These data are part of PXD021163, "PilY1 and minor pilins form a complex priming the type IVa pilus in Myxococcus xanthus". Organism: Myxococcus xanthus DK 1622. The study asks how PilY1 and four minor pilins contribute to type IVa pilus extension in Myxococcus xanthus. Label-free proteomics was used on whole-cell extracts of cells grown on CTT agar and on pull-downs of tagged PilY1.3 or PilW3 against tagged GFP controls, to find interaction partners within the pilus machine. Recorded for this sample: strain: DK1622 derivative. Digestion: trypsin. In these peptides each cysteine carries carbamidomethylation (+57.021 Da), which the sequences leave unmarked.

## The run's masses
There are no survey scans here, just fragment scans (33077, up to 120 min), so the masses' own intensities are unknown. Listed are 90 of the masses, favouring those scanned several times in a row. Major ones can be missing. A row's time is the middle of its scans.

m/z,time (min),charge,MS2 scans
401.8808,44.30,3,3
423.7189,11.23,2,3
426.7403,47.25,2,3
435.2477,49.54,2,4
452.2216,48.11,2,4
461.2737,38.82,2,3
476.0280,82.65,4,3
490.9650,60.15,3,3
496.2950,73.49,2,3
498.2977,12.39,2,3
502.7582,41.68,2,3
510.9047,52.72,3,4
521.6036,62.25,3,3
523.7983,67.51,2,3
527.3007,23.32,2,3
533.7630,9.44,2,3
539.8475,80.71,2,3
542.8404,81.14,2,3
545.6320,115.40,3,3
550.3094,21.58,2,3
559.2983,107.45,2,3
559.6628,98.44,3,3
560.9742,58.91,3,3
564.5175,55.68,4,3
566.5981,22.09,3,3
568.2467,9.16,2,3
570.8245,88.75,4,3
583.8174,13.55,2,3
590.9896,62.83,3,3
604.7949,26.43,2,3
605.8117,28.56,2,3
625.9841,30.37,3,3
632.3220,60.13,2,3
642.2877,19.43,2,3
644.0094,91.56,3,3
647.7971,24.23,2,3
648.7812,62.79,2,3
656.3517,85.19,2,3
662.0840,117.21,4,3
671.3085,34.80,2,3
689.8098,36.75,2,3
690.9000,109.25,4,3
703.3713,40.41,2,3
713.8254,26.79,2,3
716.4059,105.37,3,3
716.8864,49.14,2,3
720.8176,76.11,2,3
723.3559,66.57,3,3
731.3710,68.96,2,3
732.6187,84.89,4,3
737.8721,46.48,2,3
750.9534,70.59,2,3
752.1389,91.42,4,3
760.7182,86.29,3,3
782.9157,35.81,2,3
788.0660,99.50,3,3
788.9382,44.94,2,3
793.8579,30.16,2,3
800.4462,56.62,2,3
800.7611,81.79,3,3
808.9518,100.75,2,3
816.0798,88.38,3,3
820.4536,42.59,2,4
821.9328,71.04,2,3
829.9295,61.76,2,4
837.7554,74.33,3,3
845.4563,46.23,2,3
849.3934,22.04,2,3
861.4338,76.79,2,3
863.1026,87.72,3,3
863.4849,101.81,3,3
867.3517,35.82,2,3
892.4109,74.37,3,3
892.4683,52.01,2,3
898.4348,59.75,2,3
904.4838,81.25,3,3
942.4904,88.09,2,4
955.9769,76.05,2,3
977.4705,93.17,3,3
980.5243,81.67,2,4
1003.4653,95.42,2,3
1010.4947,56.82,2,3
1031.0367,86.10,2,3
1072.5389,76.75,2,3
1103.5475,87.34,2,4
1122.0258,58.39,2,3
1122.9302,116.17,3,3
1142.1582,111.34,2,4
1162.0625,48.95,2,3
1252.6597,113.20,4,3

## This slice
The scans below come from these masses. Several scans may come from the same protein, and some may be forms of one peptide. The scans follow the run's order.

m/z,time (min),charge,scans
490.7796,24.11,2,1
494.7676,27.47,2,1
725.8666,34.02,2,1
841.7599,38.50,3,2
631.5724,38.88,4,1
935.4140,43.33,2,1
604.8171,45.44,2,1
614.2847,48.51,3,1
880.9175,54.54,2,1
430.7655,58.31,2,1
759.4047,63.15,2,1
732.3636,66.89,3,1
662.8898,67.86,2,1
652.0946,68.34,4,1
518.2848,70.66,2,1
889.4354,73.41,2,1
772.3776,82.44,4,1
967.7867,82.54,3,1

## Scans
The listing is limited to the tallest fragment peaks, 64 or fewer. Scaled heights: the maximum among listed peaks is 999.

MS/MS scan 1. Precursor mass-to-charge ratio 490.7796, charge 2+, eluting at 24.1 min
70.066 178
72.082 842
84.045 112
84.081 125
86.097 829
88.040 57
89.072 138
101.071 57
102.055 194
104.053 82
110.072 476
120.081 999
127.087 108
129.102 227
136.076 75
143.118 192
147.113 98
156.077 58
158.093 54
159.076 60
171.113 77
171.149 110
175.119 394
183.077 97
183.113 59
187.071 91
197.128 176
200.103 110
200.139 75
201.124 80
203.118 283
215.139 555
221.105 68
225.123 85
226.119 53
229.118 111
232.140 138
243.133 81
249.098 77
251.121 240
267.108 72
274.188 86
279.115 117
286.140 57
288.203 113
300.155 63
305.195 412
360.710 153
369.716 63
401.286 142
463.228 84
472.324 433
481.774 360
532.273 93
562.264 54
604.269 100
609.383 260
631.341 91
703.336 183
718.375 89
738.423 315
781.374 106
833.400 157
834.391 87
Match: EIEHAILR
Probability: 99%
Runners-up: nothing close
Marked peaks: Imm-E-18 at 84.045; Imm-L/I at 86.097; a1 at 102.055; Imm-H at 110.072; y1-17 at 158.093; y1 at 175.119; a2 at 215.139; b2-18 at 225.123; b2 at 243.133; int EH-18 at 249.098; int EH at 267.108; y2 at 288.203; y5^2 at 305.195; y6-18^2 at 360.710; y6^2 at 369.716; y3 at 401.286; y4 at 472.324; precursor-18^2 at 481.774; b5-18 at 562.264; y5 at 609.383; y6 at 738.423

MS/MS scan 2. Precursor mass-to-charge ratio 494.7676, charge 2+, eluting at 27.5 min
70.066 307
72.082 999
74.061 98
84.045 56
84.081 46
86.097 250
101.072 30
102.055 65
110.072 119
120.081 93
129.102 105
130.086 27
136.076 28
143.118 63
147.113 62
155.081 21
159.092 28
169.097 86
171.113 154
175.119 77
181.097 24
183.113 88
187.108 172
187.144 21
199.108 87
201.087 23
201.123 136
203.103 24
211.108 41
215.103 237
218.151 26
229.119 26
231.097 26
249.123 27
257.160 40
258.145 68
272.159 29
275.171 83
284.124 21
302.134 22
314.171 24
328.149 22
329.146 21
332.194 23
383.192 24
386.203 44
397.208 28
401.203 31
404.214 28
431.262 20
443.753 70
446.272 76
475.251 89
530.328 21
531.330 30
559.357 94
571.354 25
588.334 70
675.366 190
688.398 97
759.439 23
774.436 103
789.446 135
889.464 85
Match: VDVSLAEQK
Probability: 99%
Runners-up: nothing close
Marked peaks: Imm-V at 72.082; Imm-E-18 at 84.045; Imm-K-17 at 84.081; Imm-L/I at 86.097; Imm-Q at 101.072; Imm-E at 102.055; y1-18 at 129.102; y1-17 at 130.086; y1 at 147.113; int SL-18 at 183.113; a2 at 187.108; int AE at 201.087; int SL at 201.123; b2 at 215.103; y2-18 at 257.160; y2-17 at 258.145; int SLA at 272.159; y2 at 275.171; int DVS-18 at 284.124; int DVS at 302.134; b3 at 314.171; int AEQ at 329.146; b4-18 at 383.192; y3-18 at 386.203; b4 at 401.203; y3 at 404.214; y4 at 475.251; y5 at 588.334; y6 at 675.366; y7 at 774.436; y8 at 889.464

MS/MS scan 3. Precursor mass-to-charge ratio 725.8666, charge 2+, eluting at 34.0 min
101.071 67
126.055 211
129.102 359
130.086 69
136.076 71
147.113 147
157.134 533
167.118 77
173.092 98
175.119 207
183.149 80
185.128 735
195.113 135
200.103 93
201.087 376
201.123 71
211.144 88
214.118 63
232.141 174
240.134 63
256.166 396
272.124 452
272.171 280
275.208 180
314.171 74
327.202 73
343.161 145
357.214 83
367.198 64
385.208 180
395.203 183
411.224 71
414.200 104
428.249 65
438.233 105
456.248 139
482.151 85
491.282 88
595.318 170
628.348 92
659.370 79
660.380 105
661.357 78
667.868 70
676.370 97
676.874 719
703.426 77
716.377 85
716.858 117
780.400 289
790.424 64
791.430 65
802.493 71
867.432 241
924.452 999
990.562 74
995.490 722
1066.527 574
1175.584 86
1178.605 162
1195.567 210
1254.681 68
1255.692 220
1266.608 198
Match: ALAEAAGSGQSLYGR
Probability: 99%
Runners-up: nothing close
Marked peaks: Imm-Q at 101.071; Imm-Y at 136.076; a2 at 157.134; b2-18 at 167.118; int AE-28 at 173.092; y1 at 175.119; b2 at 185.128; int AAG at 200.103; int AE at 201.087; int SL at 201.123; y2 at 232.141; b3 at 256.166; int AEA at 272.124; int LAE at 314.171; int AEAA at 343.161; a4 at 357.214; b4-18 at 367.198; b4 at 385.208; y3 at 395.203; a5 at 428.249; b5-18 at 438.233; b5 at 456.248; y5 at 595.318; precursor-18^2 at 716.858; y7 at 780.400; y8 at 867.432; y9 at 924.452; y10 at 995.490; y11 at 1066.527; y12 at 1195.567; y13 at 1266.608

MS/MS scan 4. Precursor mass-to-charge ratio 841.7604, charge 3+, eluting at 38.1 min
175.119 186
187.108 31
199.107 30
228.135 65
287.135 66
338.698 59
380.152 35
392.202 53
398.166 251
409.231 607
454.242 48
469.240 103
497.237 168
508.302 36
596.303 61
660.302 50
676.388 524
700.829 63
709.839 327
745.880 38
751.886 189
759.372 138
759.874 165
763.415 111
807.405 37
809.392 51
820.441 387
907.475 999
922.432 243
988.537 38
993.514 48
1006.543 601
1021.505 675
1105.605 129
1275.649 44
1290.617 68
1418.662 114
Match: VGAQSGVAHDVPDGQVVSGSPAVPHR
Probability: 99%
Runners-up: nothing close
Marked peaks: y1 at 175.119; int VS at 187.108; b3 at 228.135; int AQS at 287.135; y6^2 at 338.698; y3-17 at 392.202; int PDGQ at 398.166; y3 at 409.231; y9^2 at 454.242; int PDGQV at 497.237; y4 at 508.302; int PDGQVV at 596.303; y6 at 676.388; b15-18^2 at 700.829; b15^2 at 709.839; y15^2 at 751.886; b16^2 at 759.372; b16^2 M+1 at 759.874; y7 at 763.415; b9 at 807.405; y8 at 820.441; y9 at 907.475; b10 at 922.432; y10-18 at 988.537; a11 at 993.514; y10 at 1006.543; b11 at 1021.505; y11 at 1105.605; b14 at 1290.617; b15 at 1418.662

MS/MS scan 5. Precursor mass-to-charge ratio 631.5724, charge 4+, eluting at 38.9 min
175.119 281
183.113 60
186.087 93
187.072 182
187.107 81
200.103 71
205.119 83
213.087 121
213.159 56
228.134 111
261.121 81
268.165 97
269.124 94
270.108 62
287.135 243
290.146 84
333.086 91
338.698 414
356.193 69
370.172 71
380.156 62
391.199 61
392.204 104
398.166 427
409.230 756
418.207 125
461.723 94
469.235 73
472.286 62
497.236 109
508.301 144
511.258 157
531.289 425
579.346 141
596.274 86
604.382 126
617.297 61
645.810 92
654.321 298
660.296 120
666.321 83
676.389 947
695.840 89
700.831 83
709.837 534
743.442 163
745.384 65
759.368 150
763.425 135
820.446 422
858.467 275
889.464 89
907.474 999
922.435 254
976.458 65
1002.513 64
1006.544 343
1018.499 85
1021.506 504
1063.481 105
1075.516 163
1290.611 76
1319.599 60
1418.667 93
Same neutral mass as scan 4, at another charge. Shared peaks include scan 4's y3, y4, y6, y6^2, y7, y8, y9 and y10.
Match: VGAQSGVAHDVPDGQVVSGSPAVPHR
Probability: 99%
Runners-up: nothing close
Marked peaks: y1 at 175.119; int GQ at 186.087; int VS at 187.107; int AQ at 200.103; y3^2 at 205.119; int PD at 213.087; b3 at 228.134; int PAV at 268.165; int AQS-18 at 269.124; int PDG at 270.108; int AQS at 287.135; y6^2 at 338.698; b4 at 356.193; y3-17 at 392.204; int PDGQ at 398.166; y3 at 409.230; b10^2 at 461.723; int PDGQV at 497.236; y4 at 508.301; b11^2 at 511.258; b13^2 at 617.297; b14^2 at 645.810; y6 at 676.389; b15-18^2 at 700.831; b15^2 at 709.837; b16^2 at 759.368; y7 at 763.425; y8 at 820.446; y9-18 at 889.464; y9 at 907.474; b10 at 922.435; y10 at 1006.544; b11 at 1021.506; b14 at 1290.611; b15 at 1418.667

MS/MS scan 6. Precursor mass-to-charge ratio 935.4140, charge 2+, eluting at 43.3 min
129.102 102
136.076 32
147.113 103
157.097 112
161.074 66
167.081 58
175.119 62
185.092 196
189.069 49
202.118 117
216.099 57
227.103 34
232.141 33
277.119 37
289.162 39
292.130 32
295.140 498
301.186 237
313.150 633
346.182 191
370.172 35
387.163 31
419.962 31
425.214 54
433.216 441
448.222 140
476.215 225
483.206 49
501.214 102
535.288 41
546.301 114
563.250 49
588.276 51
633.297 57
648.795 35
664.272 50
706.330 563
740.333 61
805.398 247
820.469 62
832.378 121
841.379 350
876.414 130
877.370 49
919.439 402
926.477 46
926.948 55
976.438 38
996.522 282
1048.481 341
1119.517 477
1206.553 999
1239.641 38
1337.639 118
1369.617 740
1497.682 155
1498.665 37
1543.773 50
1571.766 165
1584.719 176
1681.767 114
Match: GMPSQYSAENVCLSGGGR
Probability: 99%
Runners-up: nothing close
Marked peaks: Imm-Y at 136.076; int PS-28 at 157.097; a2 at 161.074; int PS-18 at 167.081; y1 at 175.119; int PS at 185.092; b2 at 189.069; int SQ at 216.099; y2 at 232.141; y3 at 289.162; int QY at 292.130; int PSQ-18 at 295.140; int PSQ at 313.150; y4 at 346.182; y5 at 433.216; int PSQY at 476.215; b5-18 at 483.206; b5 at 501.214; y6 at 546.301; int PSQYS at 563.250; b6 at 664.272; y7 at 706.330; y14-18^2 at 740.333; y8 at 805.398; y16-18^2 at 832.378; y16^2 at 841.379; y9 at 919.439; y10 at 1048.481; y11 at 1119.517; y12 at 1206.553; y13 at 1369.617; y14 at 1497.682; y15 at 1584.719; y16 at 1681.767

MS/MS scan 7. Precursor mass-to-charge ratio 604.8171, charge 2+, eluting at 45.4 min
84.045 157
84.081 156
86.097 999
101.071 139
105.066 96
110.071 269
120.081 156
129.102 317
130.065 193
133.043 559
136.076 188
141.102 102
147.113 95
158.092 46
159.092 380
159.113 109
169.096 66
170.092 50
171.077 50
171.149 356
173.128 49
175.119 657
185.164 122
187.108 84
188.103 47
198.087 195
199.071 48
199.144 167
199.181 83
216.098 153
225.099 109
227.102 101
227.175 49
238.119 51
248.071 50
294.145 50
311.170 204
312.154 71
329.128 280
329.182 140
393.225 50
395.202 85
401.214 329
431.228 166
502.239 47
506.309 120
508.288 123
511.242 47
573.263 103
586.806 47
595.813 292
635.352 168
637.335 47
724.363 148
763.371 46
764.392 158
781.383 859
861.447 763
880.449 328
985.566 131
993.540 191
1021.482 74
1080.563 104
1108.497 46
Match: QSLVGSELGYR
Probability: 99%
Runners-up: nothing close
Marked peaks: Imm-E-18 at 84.045; Imm-L/I at 86.097; a1 at 101.071; Imm-Y at 136.076; y1-17 at 158.092; y1 at 175.119; a2 at 188.103; b2-18 at 198.087; b2-17 at 199.071; b2 at 216.098; b3-18 at 311.170; b3-17 at 312.154; b3 at 329.182; y3 at 395.202; y4 at 508.288; precursor-18^2 at 595.813; y5 at 637.335; y6 at 724.363; y7-18 at 763.371; y7 at 781.383; y8 at 880.449; y9 at 993.540; y10 at 1080.563
Likely interfering peptide: VSCPEEIAFR (2+), giving b2 at 187.108; y3 at 393.225; y4 at 506.309; y5 at 635.352; y6 at 764.392; y7 at 861.447; y8 at 1021.482

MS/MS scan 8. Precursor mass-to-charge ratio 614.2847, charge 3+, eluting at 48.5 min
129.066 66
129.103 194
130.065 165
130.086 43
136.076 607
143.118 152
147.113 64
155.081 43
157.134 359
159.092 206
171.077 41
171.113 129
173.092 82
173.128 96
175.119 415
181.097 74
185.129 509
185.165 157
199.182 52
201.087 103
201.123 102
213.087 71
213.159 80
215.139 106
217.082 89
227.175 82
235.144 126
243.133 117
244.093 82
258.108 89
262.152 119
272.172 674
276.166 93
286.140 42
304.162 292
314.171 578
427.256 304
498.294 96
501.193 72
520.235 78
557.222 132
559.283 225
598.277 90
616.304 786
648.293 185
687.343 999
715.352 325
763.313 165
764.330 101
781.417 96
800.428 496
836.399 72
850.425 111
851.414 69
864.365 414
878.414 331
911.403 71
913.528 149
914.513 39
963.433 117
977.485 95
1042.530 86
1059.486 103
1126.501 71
Match: GRDWTVYVTDQTDER
Probability: 99%
Runners-up: nothing close
Marked peaks: Imm-Y at 136.076; Imm-W at 159.092; y1 at 175.119; y2 at 304.162; y4 at 520.235; b5-18 at 598.277; y5 at 648.293; b6 at 715.352; y6 at 763.313; a7 at 850.425; y7 at 864.365; b7 at 878.414; y8 at 963.433; b8 at 977.485; y9 at 1126.501

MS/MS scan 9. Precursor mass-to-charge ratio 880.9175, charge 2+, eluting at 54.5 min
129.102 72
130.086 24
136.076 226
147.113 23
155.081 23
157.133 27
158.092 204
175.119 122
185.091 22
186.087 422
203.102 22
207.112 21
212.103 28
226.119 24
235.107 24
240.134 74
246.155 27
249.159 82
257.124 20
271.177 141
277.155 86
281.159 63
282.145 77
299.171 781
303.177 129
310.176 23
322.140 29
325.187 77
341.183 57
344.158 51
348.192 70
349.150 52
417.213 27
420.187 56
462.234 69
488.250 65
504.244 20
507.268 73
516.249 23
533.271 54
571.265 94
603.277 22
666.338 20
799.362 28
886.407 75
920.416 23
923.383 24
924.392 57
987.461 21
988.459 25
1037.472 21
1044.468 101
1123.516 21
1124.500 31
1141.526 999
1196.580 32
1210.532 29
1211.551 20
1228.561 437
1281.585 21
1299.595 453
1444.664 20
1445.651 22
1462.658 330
Match: NALYASPGTSYENFAR
Probability: 99%
Runners-up: nothing close
Marked peaks: Imm-Y at 136.076; int PG at 155.081; a2 at 158.092; y1 at 175.119; int SP at 185.091; b2 at 186.087; int YA-28 at 207.112; int YA at 235.107; y2 at 246.155; int LY-28 at 249.159; a3 at 271.177; int LY at 277.155; b3-18 at 281.159; b3-17 at 282.145; b3 at 299.171; int YAS at 322.140; int ALY at 348.192; b4 at 462.234; y4 at 507.268; b5-17 at 516.249; b5 at 533.271; y10^2 at 571.265; b6-17 at 603.277; y7 at 886.407; y8 at 987.461; y8 M+1 at 988.459; y9 at 1044.468; y10-18 at 1123.516; y10-17 at 1124.500; y10 at 1141.526; y11 at 1228.561; y12-18 at 1281.585; y12 at 1299.595; y13 at 1462.658

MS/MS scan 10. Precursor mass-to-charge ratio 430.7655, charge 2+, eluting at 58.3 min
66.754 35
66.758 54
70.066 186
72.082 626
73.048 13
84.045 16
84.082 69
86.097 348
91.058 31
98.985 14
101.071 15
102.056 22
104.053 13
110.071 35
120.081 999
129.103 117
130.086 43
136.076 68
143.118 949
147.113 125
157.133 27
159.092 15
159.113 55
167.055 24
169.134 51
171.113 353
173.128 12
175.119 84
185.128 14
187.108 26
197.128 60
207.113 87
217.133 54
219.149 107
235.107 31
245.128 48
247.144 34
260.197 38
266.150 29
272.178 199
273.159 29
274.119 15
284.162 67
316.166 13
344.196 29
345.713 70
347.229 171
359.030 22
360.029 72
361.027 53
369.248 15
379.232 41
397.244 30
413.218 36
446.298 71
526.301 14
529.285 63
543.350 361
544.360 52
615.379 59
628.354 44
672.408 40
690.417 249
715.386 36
Match: AVFPVSLK
Probability: 99%
Runners-up: nothing close
Marked peaks: Imm-P at 70.066; Imm-V at 72.082; Imm-K-17 at 84.082; Imm-L/I at 86.097; Imm-F at 120.081; y1-18 at 129.103; y1-17 at 130.086; a2 at 143.118; y1 at 147.113; int VS-28 at 159.113; int PV-28 at 169.134; b2 at 171.113; int VS at 187.108; int PV at 197.128; int FP-28 at 217.133; int VF-28 at 219.149; int FP at 245.128; int VF at 247.144; y2 at 260.197; int PVS-18 at 266.150; y5^2 at 272.178; int PVS at 284.162; int VFP at 344.196; y6^2 at 345.713; y3 at 347.229; int PVSL at 397.244; y4 at 446.298; y5 at 543.350; y6-18 at 672.408; y6 at 690.417

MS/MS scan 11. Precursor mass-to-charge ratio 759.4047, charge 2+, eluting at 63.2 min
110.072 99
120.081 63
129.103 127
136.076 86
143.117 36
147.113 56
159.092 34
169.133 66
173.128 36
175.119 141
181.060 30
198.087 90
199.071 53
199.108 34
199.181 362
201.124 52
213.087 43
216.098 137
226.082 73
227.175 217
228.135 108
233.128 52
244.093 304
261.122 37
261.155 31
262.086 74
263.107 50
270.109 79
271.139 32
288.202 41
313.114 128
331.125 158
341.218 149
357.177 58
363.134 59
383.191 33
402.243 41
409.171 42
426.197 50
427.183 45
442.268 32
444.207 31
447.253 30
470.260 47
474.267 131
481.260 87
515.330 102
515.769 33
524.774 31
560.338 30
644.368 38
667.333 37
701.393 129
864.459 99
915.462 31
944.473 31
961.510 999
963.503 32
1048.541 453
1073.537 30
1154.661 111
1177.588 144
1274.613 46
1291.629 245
Match: LLNESPYGELNLR
Probability: 99%
Runners-up: nothing close
Marked peaks: Imm-Y at 136.076; y1 at 175.119; a2 at 199.181; int NE-28 at 216.098; int NE-18 at 226.082; b2 at 227.175; int LN at 228.135; int PY-28 at 233.128; int NE at 244.093; int PY at 261.122; y2 at 288.202; int NES-18 at 313.114; int NES at 331.125; b3 at 341.218; int LNE at 357.177; y3 at 402.243; a4 at 442.268; int LNES at 444.207; b4 at 470.260; y8^2 at 481.260; y4 at 515.330; y9-18^2 at 515.769; y9^2 at 524.774; y5 at 644.368; y6 at 701.393; y7 at 864.459; y8 at 961.510; y9 at 1048.541; y10 at 1177.588; y11 at 1291.629

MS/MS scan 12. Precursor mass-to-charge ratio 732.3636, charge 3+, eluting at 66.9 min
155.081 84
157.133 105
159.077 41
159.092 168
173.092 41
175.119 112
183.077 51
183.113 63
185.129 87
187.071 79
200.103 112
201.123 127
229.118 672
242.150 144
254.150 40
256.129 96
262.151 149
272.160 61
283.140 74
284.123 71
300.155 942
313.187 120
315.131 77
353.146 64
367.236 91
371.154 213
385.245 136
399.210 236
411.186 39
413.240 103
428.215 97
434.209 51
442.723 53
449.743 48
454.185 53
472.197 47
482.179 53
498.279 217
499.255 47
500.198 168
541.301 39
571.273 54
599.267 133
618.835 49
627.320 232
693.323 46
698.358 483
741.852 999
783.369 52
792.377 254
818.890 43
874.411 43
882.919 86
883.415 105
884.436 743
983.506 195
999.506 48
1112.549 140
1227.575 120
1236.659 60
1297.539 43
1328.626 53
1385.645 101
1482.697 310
Match: LDALQATPGTDEVWAEVHSR
Probability: 99%
Runners-up: nothing close
Marked peaks: int PG at 155.081; int AL-28 at 157.133; int GT at 159.077; Imm-W at 159.092; int AT at 173.092; y1 at 175.119; int AL at 185.129; int DA at 187.071; int QA at 200.103; a2 at 201.123; b2 at 229.118; int LQ at 242.150; int TPG at 256.129; y2 at 262.151; a3 at 272.160; b3 at 300.155; int ALQ at 313.187; int PGTD at 371.154; a4 at 385.245; y3 at 399.210; b4 at 413.240; int DALQ at 428.215; y7-17^2 at 434.209; y7^2 at 442.723; y4 at 498.279; int PGTDE at 500.198; b5 at 541.301; int PGTDEV at 599.267; y5 at 627.320; y12^2 at 693.323; y6 at 698.358; y13^2 at 741.852; y14-18^2 at 783.369; y14^2 at 792.377; y15-18^2 at 818.890; y16-18^2 at 882.919; y16-17^2 at 883.415; y7 at 884.436; y8 at 983.506; y9 at 1112.549; y10 at 1227.575; y11 at 1328.626; y12 at 1385.645; y13 at 1482.697

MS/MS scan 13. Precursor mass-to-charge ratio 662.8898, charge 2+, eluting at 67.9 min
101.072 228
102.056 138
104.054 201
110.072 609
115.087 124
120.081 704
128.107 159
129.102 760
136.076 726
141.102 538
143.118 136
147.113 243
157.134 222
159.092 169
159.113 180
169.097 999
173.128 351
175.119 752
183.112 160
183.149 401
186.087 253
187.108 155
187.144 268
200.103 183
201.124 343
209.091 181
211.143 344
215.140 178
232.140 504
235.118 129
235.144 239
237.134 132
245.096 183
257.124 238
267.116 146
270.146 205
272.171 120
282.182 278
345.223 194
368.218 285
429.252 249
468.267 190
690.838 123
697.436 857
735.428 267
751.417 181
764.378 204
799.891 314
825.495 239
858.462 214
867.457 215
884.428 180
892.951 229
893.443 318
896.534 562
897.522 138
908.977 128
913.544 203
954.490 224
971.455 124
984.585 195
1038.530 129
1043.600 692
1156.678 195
Match: APIFAQPNVVLR
Probability: 99%
Runners-up: nothing close
Marked peaks: Imm-Q at 101.072; Imm-F at 120.081; a2 at 141.102; b2 at 169.097; y1 at 175.119; b3 at 282.182; b4 at 429.252; y6 at 697.436; y7 at 825.495; y8 at 896.534; y9 at 1043.600; y10 at 1156.678

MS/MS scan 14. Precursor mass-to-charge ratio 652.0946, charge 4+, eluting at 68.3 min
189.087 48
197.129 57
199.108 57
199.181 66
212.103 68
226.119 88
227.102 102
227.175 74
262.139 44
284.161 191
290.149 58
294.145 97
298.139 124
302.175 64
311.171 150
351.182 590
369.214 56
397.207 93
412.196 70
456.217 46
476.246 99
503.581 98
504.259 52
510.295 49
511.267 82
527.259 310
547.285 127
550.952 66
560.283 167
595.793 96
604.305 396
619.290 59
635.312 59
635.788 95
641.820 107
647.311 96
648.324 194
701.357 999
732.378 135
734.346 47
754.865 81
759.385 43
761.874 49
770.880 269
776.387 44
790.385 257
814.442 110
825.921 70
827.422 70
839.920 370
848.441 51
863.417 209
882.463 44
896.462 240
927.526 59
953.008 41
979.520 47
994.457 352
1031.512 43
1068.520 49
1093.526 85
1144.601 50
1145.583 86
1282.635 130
Match: PGAWVHPEATVHPEAVLLPGASVDR
Probability: 99%
Runners-up: nothing close
Marked peaks: int PE-28 at 199.108; int LL-28 at 199.181; b3 at 226.119; int PE at 227.102; int LL at 227.175; y2 at 290.149; y6-17^2 at 294.145; int PEA at 298.139; y7^2 at 351.182; int PEAV at 397.207; b4 at 412.196; y4 at 476.246; b14^3 at 503.581; int PEAVL at 510.295; b5 at 511.267; b15^3 at 527.259; y5 at 547.285; b16^3 at 560.283; y6 at 604.305; int PEATVH at 635.312; b12^2 at 641.820; b6 at 648.324; y7 at 701.357; b14^2 at 754.865; b15^2 at 790.385; y8 at 814.442; b16^2 at 839.920; b17^2 at 896.462; y9 at 927.526; b18^2 at 953.008; y19^2 at 979.520; b11 at 1145.583; b12 at 1282.635

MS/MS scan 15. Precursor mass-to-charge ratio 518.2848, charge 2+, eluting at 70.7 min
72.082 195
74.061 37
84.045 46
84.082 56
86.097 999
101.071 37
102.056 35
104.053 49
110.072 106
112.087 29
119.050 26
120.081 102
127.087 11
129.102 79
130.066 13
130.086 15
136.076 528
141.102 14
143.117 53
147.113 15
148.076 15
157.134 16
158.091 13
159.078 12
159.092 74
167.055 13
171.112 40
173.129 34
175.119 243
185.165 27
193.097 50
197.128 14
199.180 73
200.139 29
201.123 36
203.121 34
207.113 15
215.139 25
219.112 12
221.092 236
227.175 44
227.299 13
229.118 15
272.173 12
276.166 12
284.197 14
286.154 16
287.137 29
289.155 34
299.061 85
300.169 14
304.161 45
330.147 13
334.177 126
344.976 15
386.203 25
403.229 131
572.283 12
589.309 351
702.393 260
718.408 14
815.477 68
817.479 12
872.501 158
Match: YGLLWVER
Probability: 99%
Runners-up: nothing close
Marked peaks: Imm-V at 72.082; Imm-E-18 at 84.045; Imm-L/I at 86.097; Imm-E at 102.056; Imm-R-17 at 112.087; Imm-Y at 136.076; int GL-28 at 143.117; y1-17 at 158.091; Imm-W at 159.092; int GL at 171.112; y1 at 175.119; a2 at 193.097; int LL-28 at 199.180; int VE-28 at 201.123; b2 at 221.092; int LL at 227.175; int VE at 229.118; int LW-28 at 272.173; int GLL at 284.197; y2-18 at 286.154; y2-17 at 287.137; int LW at 300.169; y2 at 304.161; b3 at 334.177; y3-17 at 386.203; y3 at 403.229; y4-17 at 572.283; y4 at 589.309; y5 at 702.393; y6 at 815.477; y7 at 872.501

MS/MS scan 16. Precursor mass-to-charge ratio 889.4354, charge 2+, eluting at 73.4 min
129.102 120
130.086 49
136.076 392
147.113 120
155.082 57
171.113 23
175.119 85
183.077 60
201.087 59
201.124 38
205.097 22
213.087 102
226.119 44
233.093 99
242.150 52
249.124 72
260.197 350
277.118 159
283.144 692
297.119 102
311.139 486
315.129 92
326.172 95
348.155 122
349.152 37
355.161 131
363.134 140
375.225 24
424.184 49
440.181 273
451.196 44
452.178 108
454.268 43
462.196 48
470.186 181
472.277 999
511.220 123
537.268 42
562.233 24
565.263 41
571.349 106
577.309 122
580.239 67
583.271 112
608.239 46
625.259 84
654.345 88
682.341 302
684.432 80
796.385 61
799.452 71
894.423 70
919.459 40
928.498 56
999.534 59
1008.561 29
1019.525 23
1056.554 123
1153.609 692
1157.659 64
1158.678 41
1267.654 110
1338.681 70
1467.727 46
Match: YFEANPGAEDLVPDLK
Probability: 99%
Runners-up: nothing close
Marked peaks: y1-18 at 129.102; y1-17 at 130.086; Imm-Y at 136.076; y1 at 147.113; int PG at 155.082; int EA-18 at 183.077; int EA at 201.087; int PD at 213.087; int PGA at 226.119; int FE-28 at 249.124; y2 at 260.197; int FE at 277.118; a2 at 283.144; int EAN-18 at 297.119; b2 at 311.139; int EAN at 315.129; int PDL at 326.172; int FEA at 348.155; int PGAE at 355.161; y3 at 375.225; b3 at 440.181; y4-18 at 454.268; int FEAN at 462.196; int PGAED at 470.186; y4 at 472.277; b4 at 511.220; y5 at 571.349; y11^2 at 577.309; int PGAEDL at 583.271; b5-17 at 608.239; b5 at 625.259; y6 at 684.432; y7 at 799.452; y8 at 928.498; y9 at 999.534; y10 at 1056.554; y11 at 1153.609; y12 at 1267.654; y13 at 1338.681; y14 at 1467.727

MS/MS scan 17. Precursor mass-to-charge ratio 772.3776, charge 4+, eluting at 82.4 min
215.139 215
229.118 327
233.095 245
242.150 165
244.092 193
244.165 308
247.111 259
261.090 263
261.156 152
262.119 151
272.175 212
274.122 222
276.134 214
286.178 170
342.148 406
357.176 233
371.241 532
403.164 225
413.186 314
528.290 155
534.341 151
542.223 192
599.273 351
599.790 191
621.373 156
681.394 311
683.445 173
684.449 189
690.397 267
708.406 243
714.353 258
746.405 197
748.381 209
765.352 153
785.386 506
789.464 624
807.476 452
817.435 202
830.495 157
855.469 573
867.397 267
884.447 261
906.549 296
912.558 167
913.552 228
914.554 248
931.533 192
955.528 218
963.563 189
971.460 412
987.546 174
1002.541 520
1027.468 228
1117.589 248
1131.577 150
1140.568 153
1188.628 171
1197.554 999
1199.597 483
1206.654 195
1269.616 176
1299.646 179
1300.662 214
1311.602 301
Match: VILHASSVVGADGFGFAFNPEGEAGPEHFK
Probability: 90%
Runners-up: nothing close
Marked peaks: int GAD at 244.092; int GFG at 262.119; int GFA at 276.134; int SVV at 286.178; b5 at 534.341; y11^2 at 599.273; b6 at 621.373; b7-18 at 690.397; b7 at 708.406; y6 at 714.353; y14^2 at 765.352; y7 at 785.386; b8-18 at 789.464; b8 at 807.476; y16^2 at 867.397; b9 at 906.549; b10 at 963.563; y9 at 971.460; b13-18 at 1188.628; y11 at 1197.554; b13 at 1206.654; y12 at 1311.602

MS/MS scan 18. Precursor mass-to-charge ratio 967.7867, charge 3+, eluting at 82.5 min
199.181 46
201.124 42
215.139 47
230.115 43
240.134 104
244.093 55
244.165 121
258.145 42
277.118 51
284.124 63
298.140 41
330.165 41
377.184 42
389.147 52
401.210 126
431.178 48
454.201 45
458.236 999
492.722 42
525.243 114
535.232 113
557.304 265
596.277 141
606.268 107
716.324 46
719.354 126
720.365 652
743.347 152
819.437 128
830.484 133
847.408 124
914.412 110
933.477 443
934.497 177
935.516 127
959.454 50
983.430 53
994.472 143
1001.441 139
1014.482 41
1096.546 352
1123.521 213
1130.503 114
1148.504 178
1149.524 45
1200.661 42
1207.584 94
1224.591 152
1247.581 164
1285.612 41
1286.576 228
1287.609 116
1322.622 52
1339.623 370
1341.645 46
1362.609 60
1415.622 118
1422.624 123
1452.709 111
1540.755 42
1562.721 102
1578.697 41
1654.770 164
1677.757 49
Match: STQHAAFGNSFVDSLDQYNVYVGPER
Probability: 99%
Runners-up: nothing close
Marked peaks: int SL at 201.124; int TQ at 230.115; int DQ at 244.093; int GPE at 284.124; int YNV at 377.184; y3 at 401.210; int DSLD at 431.178; b4 at 454.201; y4 at 458.236; b5 at 525.243; y5 at 557.304; b6 at 596.277; b14-18^2 at 716.324; y6 at 720.365; b7 at 743.347; y7 at 819.437; b9 at 914.412; y8 at 933.477; b10-18 at 983.430; y17^2 at 994.472; b10 at 1001.441; y9 at 1096.546; b11-18 at 1130.503; b11 at 1148.504; y10-17 at 1207.584; y10 at 1224.591; b12 at 1247.581; y11 at 1339.623; b13 at 1362.609; y12 at 1452.709; b15 at 1562.721; y14 at 1654.770; b16 at 1677.757

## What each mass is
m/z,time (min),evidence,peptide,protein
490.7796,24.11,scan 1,EIEHAILR,"General secretory system II protein E, N-terminal domain protein (Q1DDC3)"
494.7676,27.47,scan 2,VDVSLAEQK,"General secretory system II protein E, N-terminal domain protein (Q1DDC3)"
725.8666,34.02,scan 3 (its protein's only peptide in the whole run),ALAEAAGSGQSLYGR,Uncharacterized protein (Q1D794) (rests on one peptide)
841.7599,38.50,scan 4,VGAQSGVAHDVPDGQVVSGSPAVPHR,lpxD
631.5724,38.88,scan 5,VGAQSGVAHDVPDGQVVSGSPAVPHR,lpxD
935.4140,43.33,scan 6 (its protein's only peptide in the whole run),GMPSQYSAENVCLSGGGR,"Aminotransferase, class I (Q1DC11) (rests on one peptide)"
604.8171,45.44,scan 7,QSLVGSELGYR,Zinc ribbon domain-containing protein (Q1DAV4)
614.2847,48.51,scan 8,GRDWTVYVTDQTDER,Alginate export domain-containing protein (Q1D1E8)
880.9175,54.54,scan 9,NALYASPGTSYENFAR,Alginate export domain-containing protein (Q1D1E8)
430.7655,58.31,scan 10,AVFPVSLK,"General secretory system II protein E, N-terminal domain protein (Q1DDC3)"
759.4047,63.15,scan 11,LLNESPYGELNLR,Alginate export domain-containing protein (Q1D1E8)
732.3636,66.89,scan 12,LDALQATPGTDEVWAEVHSR,Alginate export domain-containing protein (Q1D1E8)
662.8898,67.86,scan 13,APIFAQPNVVLR,"Transcriptional regulator, LuxR family (Q1DA72)"
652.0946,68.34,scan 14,PGAWVHPEATVHPEAVLLPGASVDR,lpxD
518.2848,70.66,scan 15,YGLLWVER,Zinc ribbon domain-containing protein (Q1DAV4)
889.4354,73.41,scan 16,YFEANPGAEDLVPDLK,Alginate export domain-containing protein (Q1D1E8)
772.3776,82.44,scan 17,VILHASSVVGADGFGFAFNPEGEAGPEHFK,lpxD
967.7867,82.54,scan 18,STQHAAFGNSFVDSLDQYNVYVGPER,Alginate export domain-containing protein (Q1D1E8)

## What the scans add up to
- Scans 1, 2 and 10: 3 peptides of General secretory system II protein E, N-terminal domain protein (MXAN_1090, Q1DDC3). These scans cover residues 81-97 and 136-143 of its 280 residues.
- Scans 4, 5, 14 and 17: 3 peptides of UDP-3-O-acylglucosamine N-acyltransferase (lpxD, Q1D385). These scans cover residues 101-125, 169-198 and 289-314 of its 349 residues.
- Scans 7 and 15: 2 peptides of Zinc ribbon domain-containing protein (MXAN_1984, Q1DAV4). These scans cover residues 211-221 and 262-269 of its 360 residues.
- Scans 8, 9, 11, 12, 16 and 18: 6 peptides of Alginate export domain-containing protein (MXAN_5375, Q1D1E8). These scans cover residues 75-107, 239-254, 261-276, 321-335 and 475-500 of its 514 residues.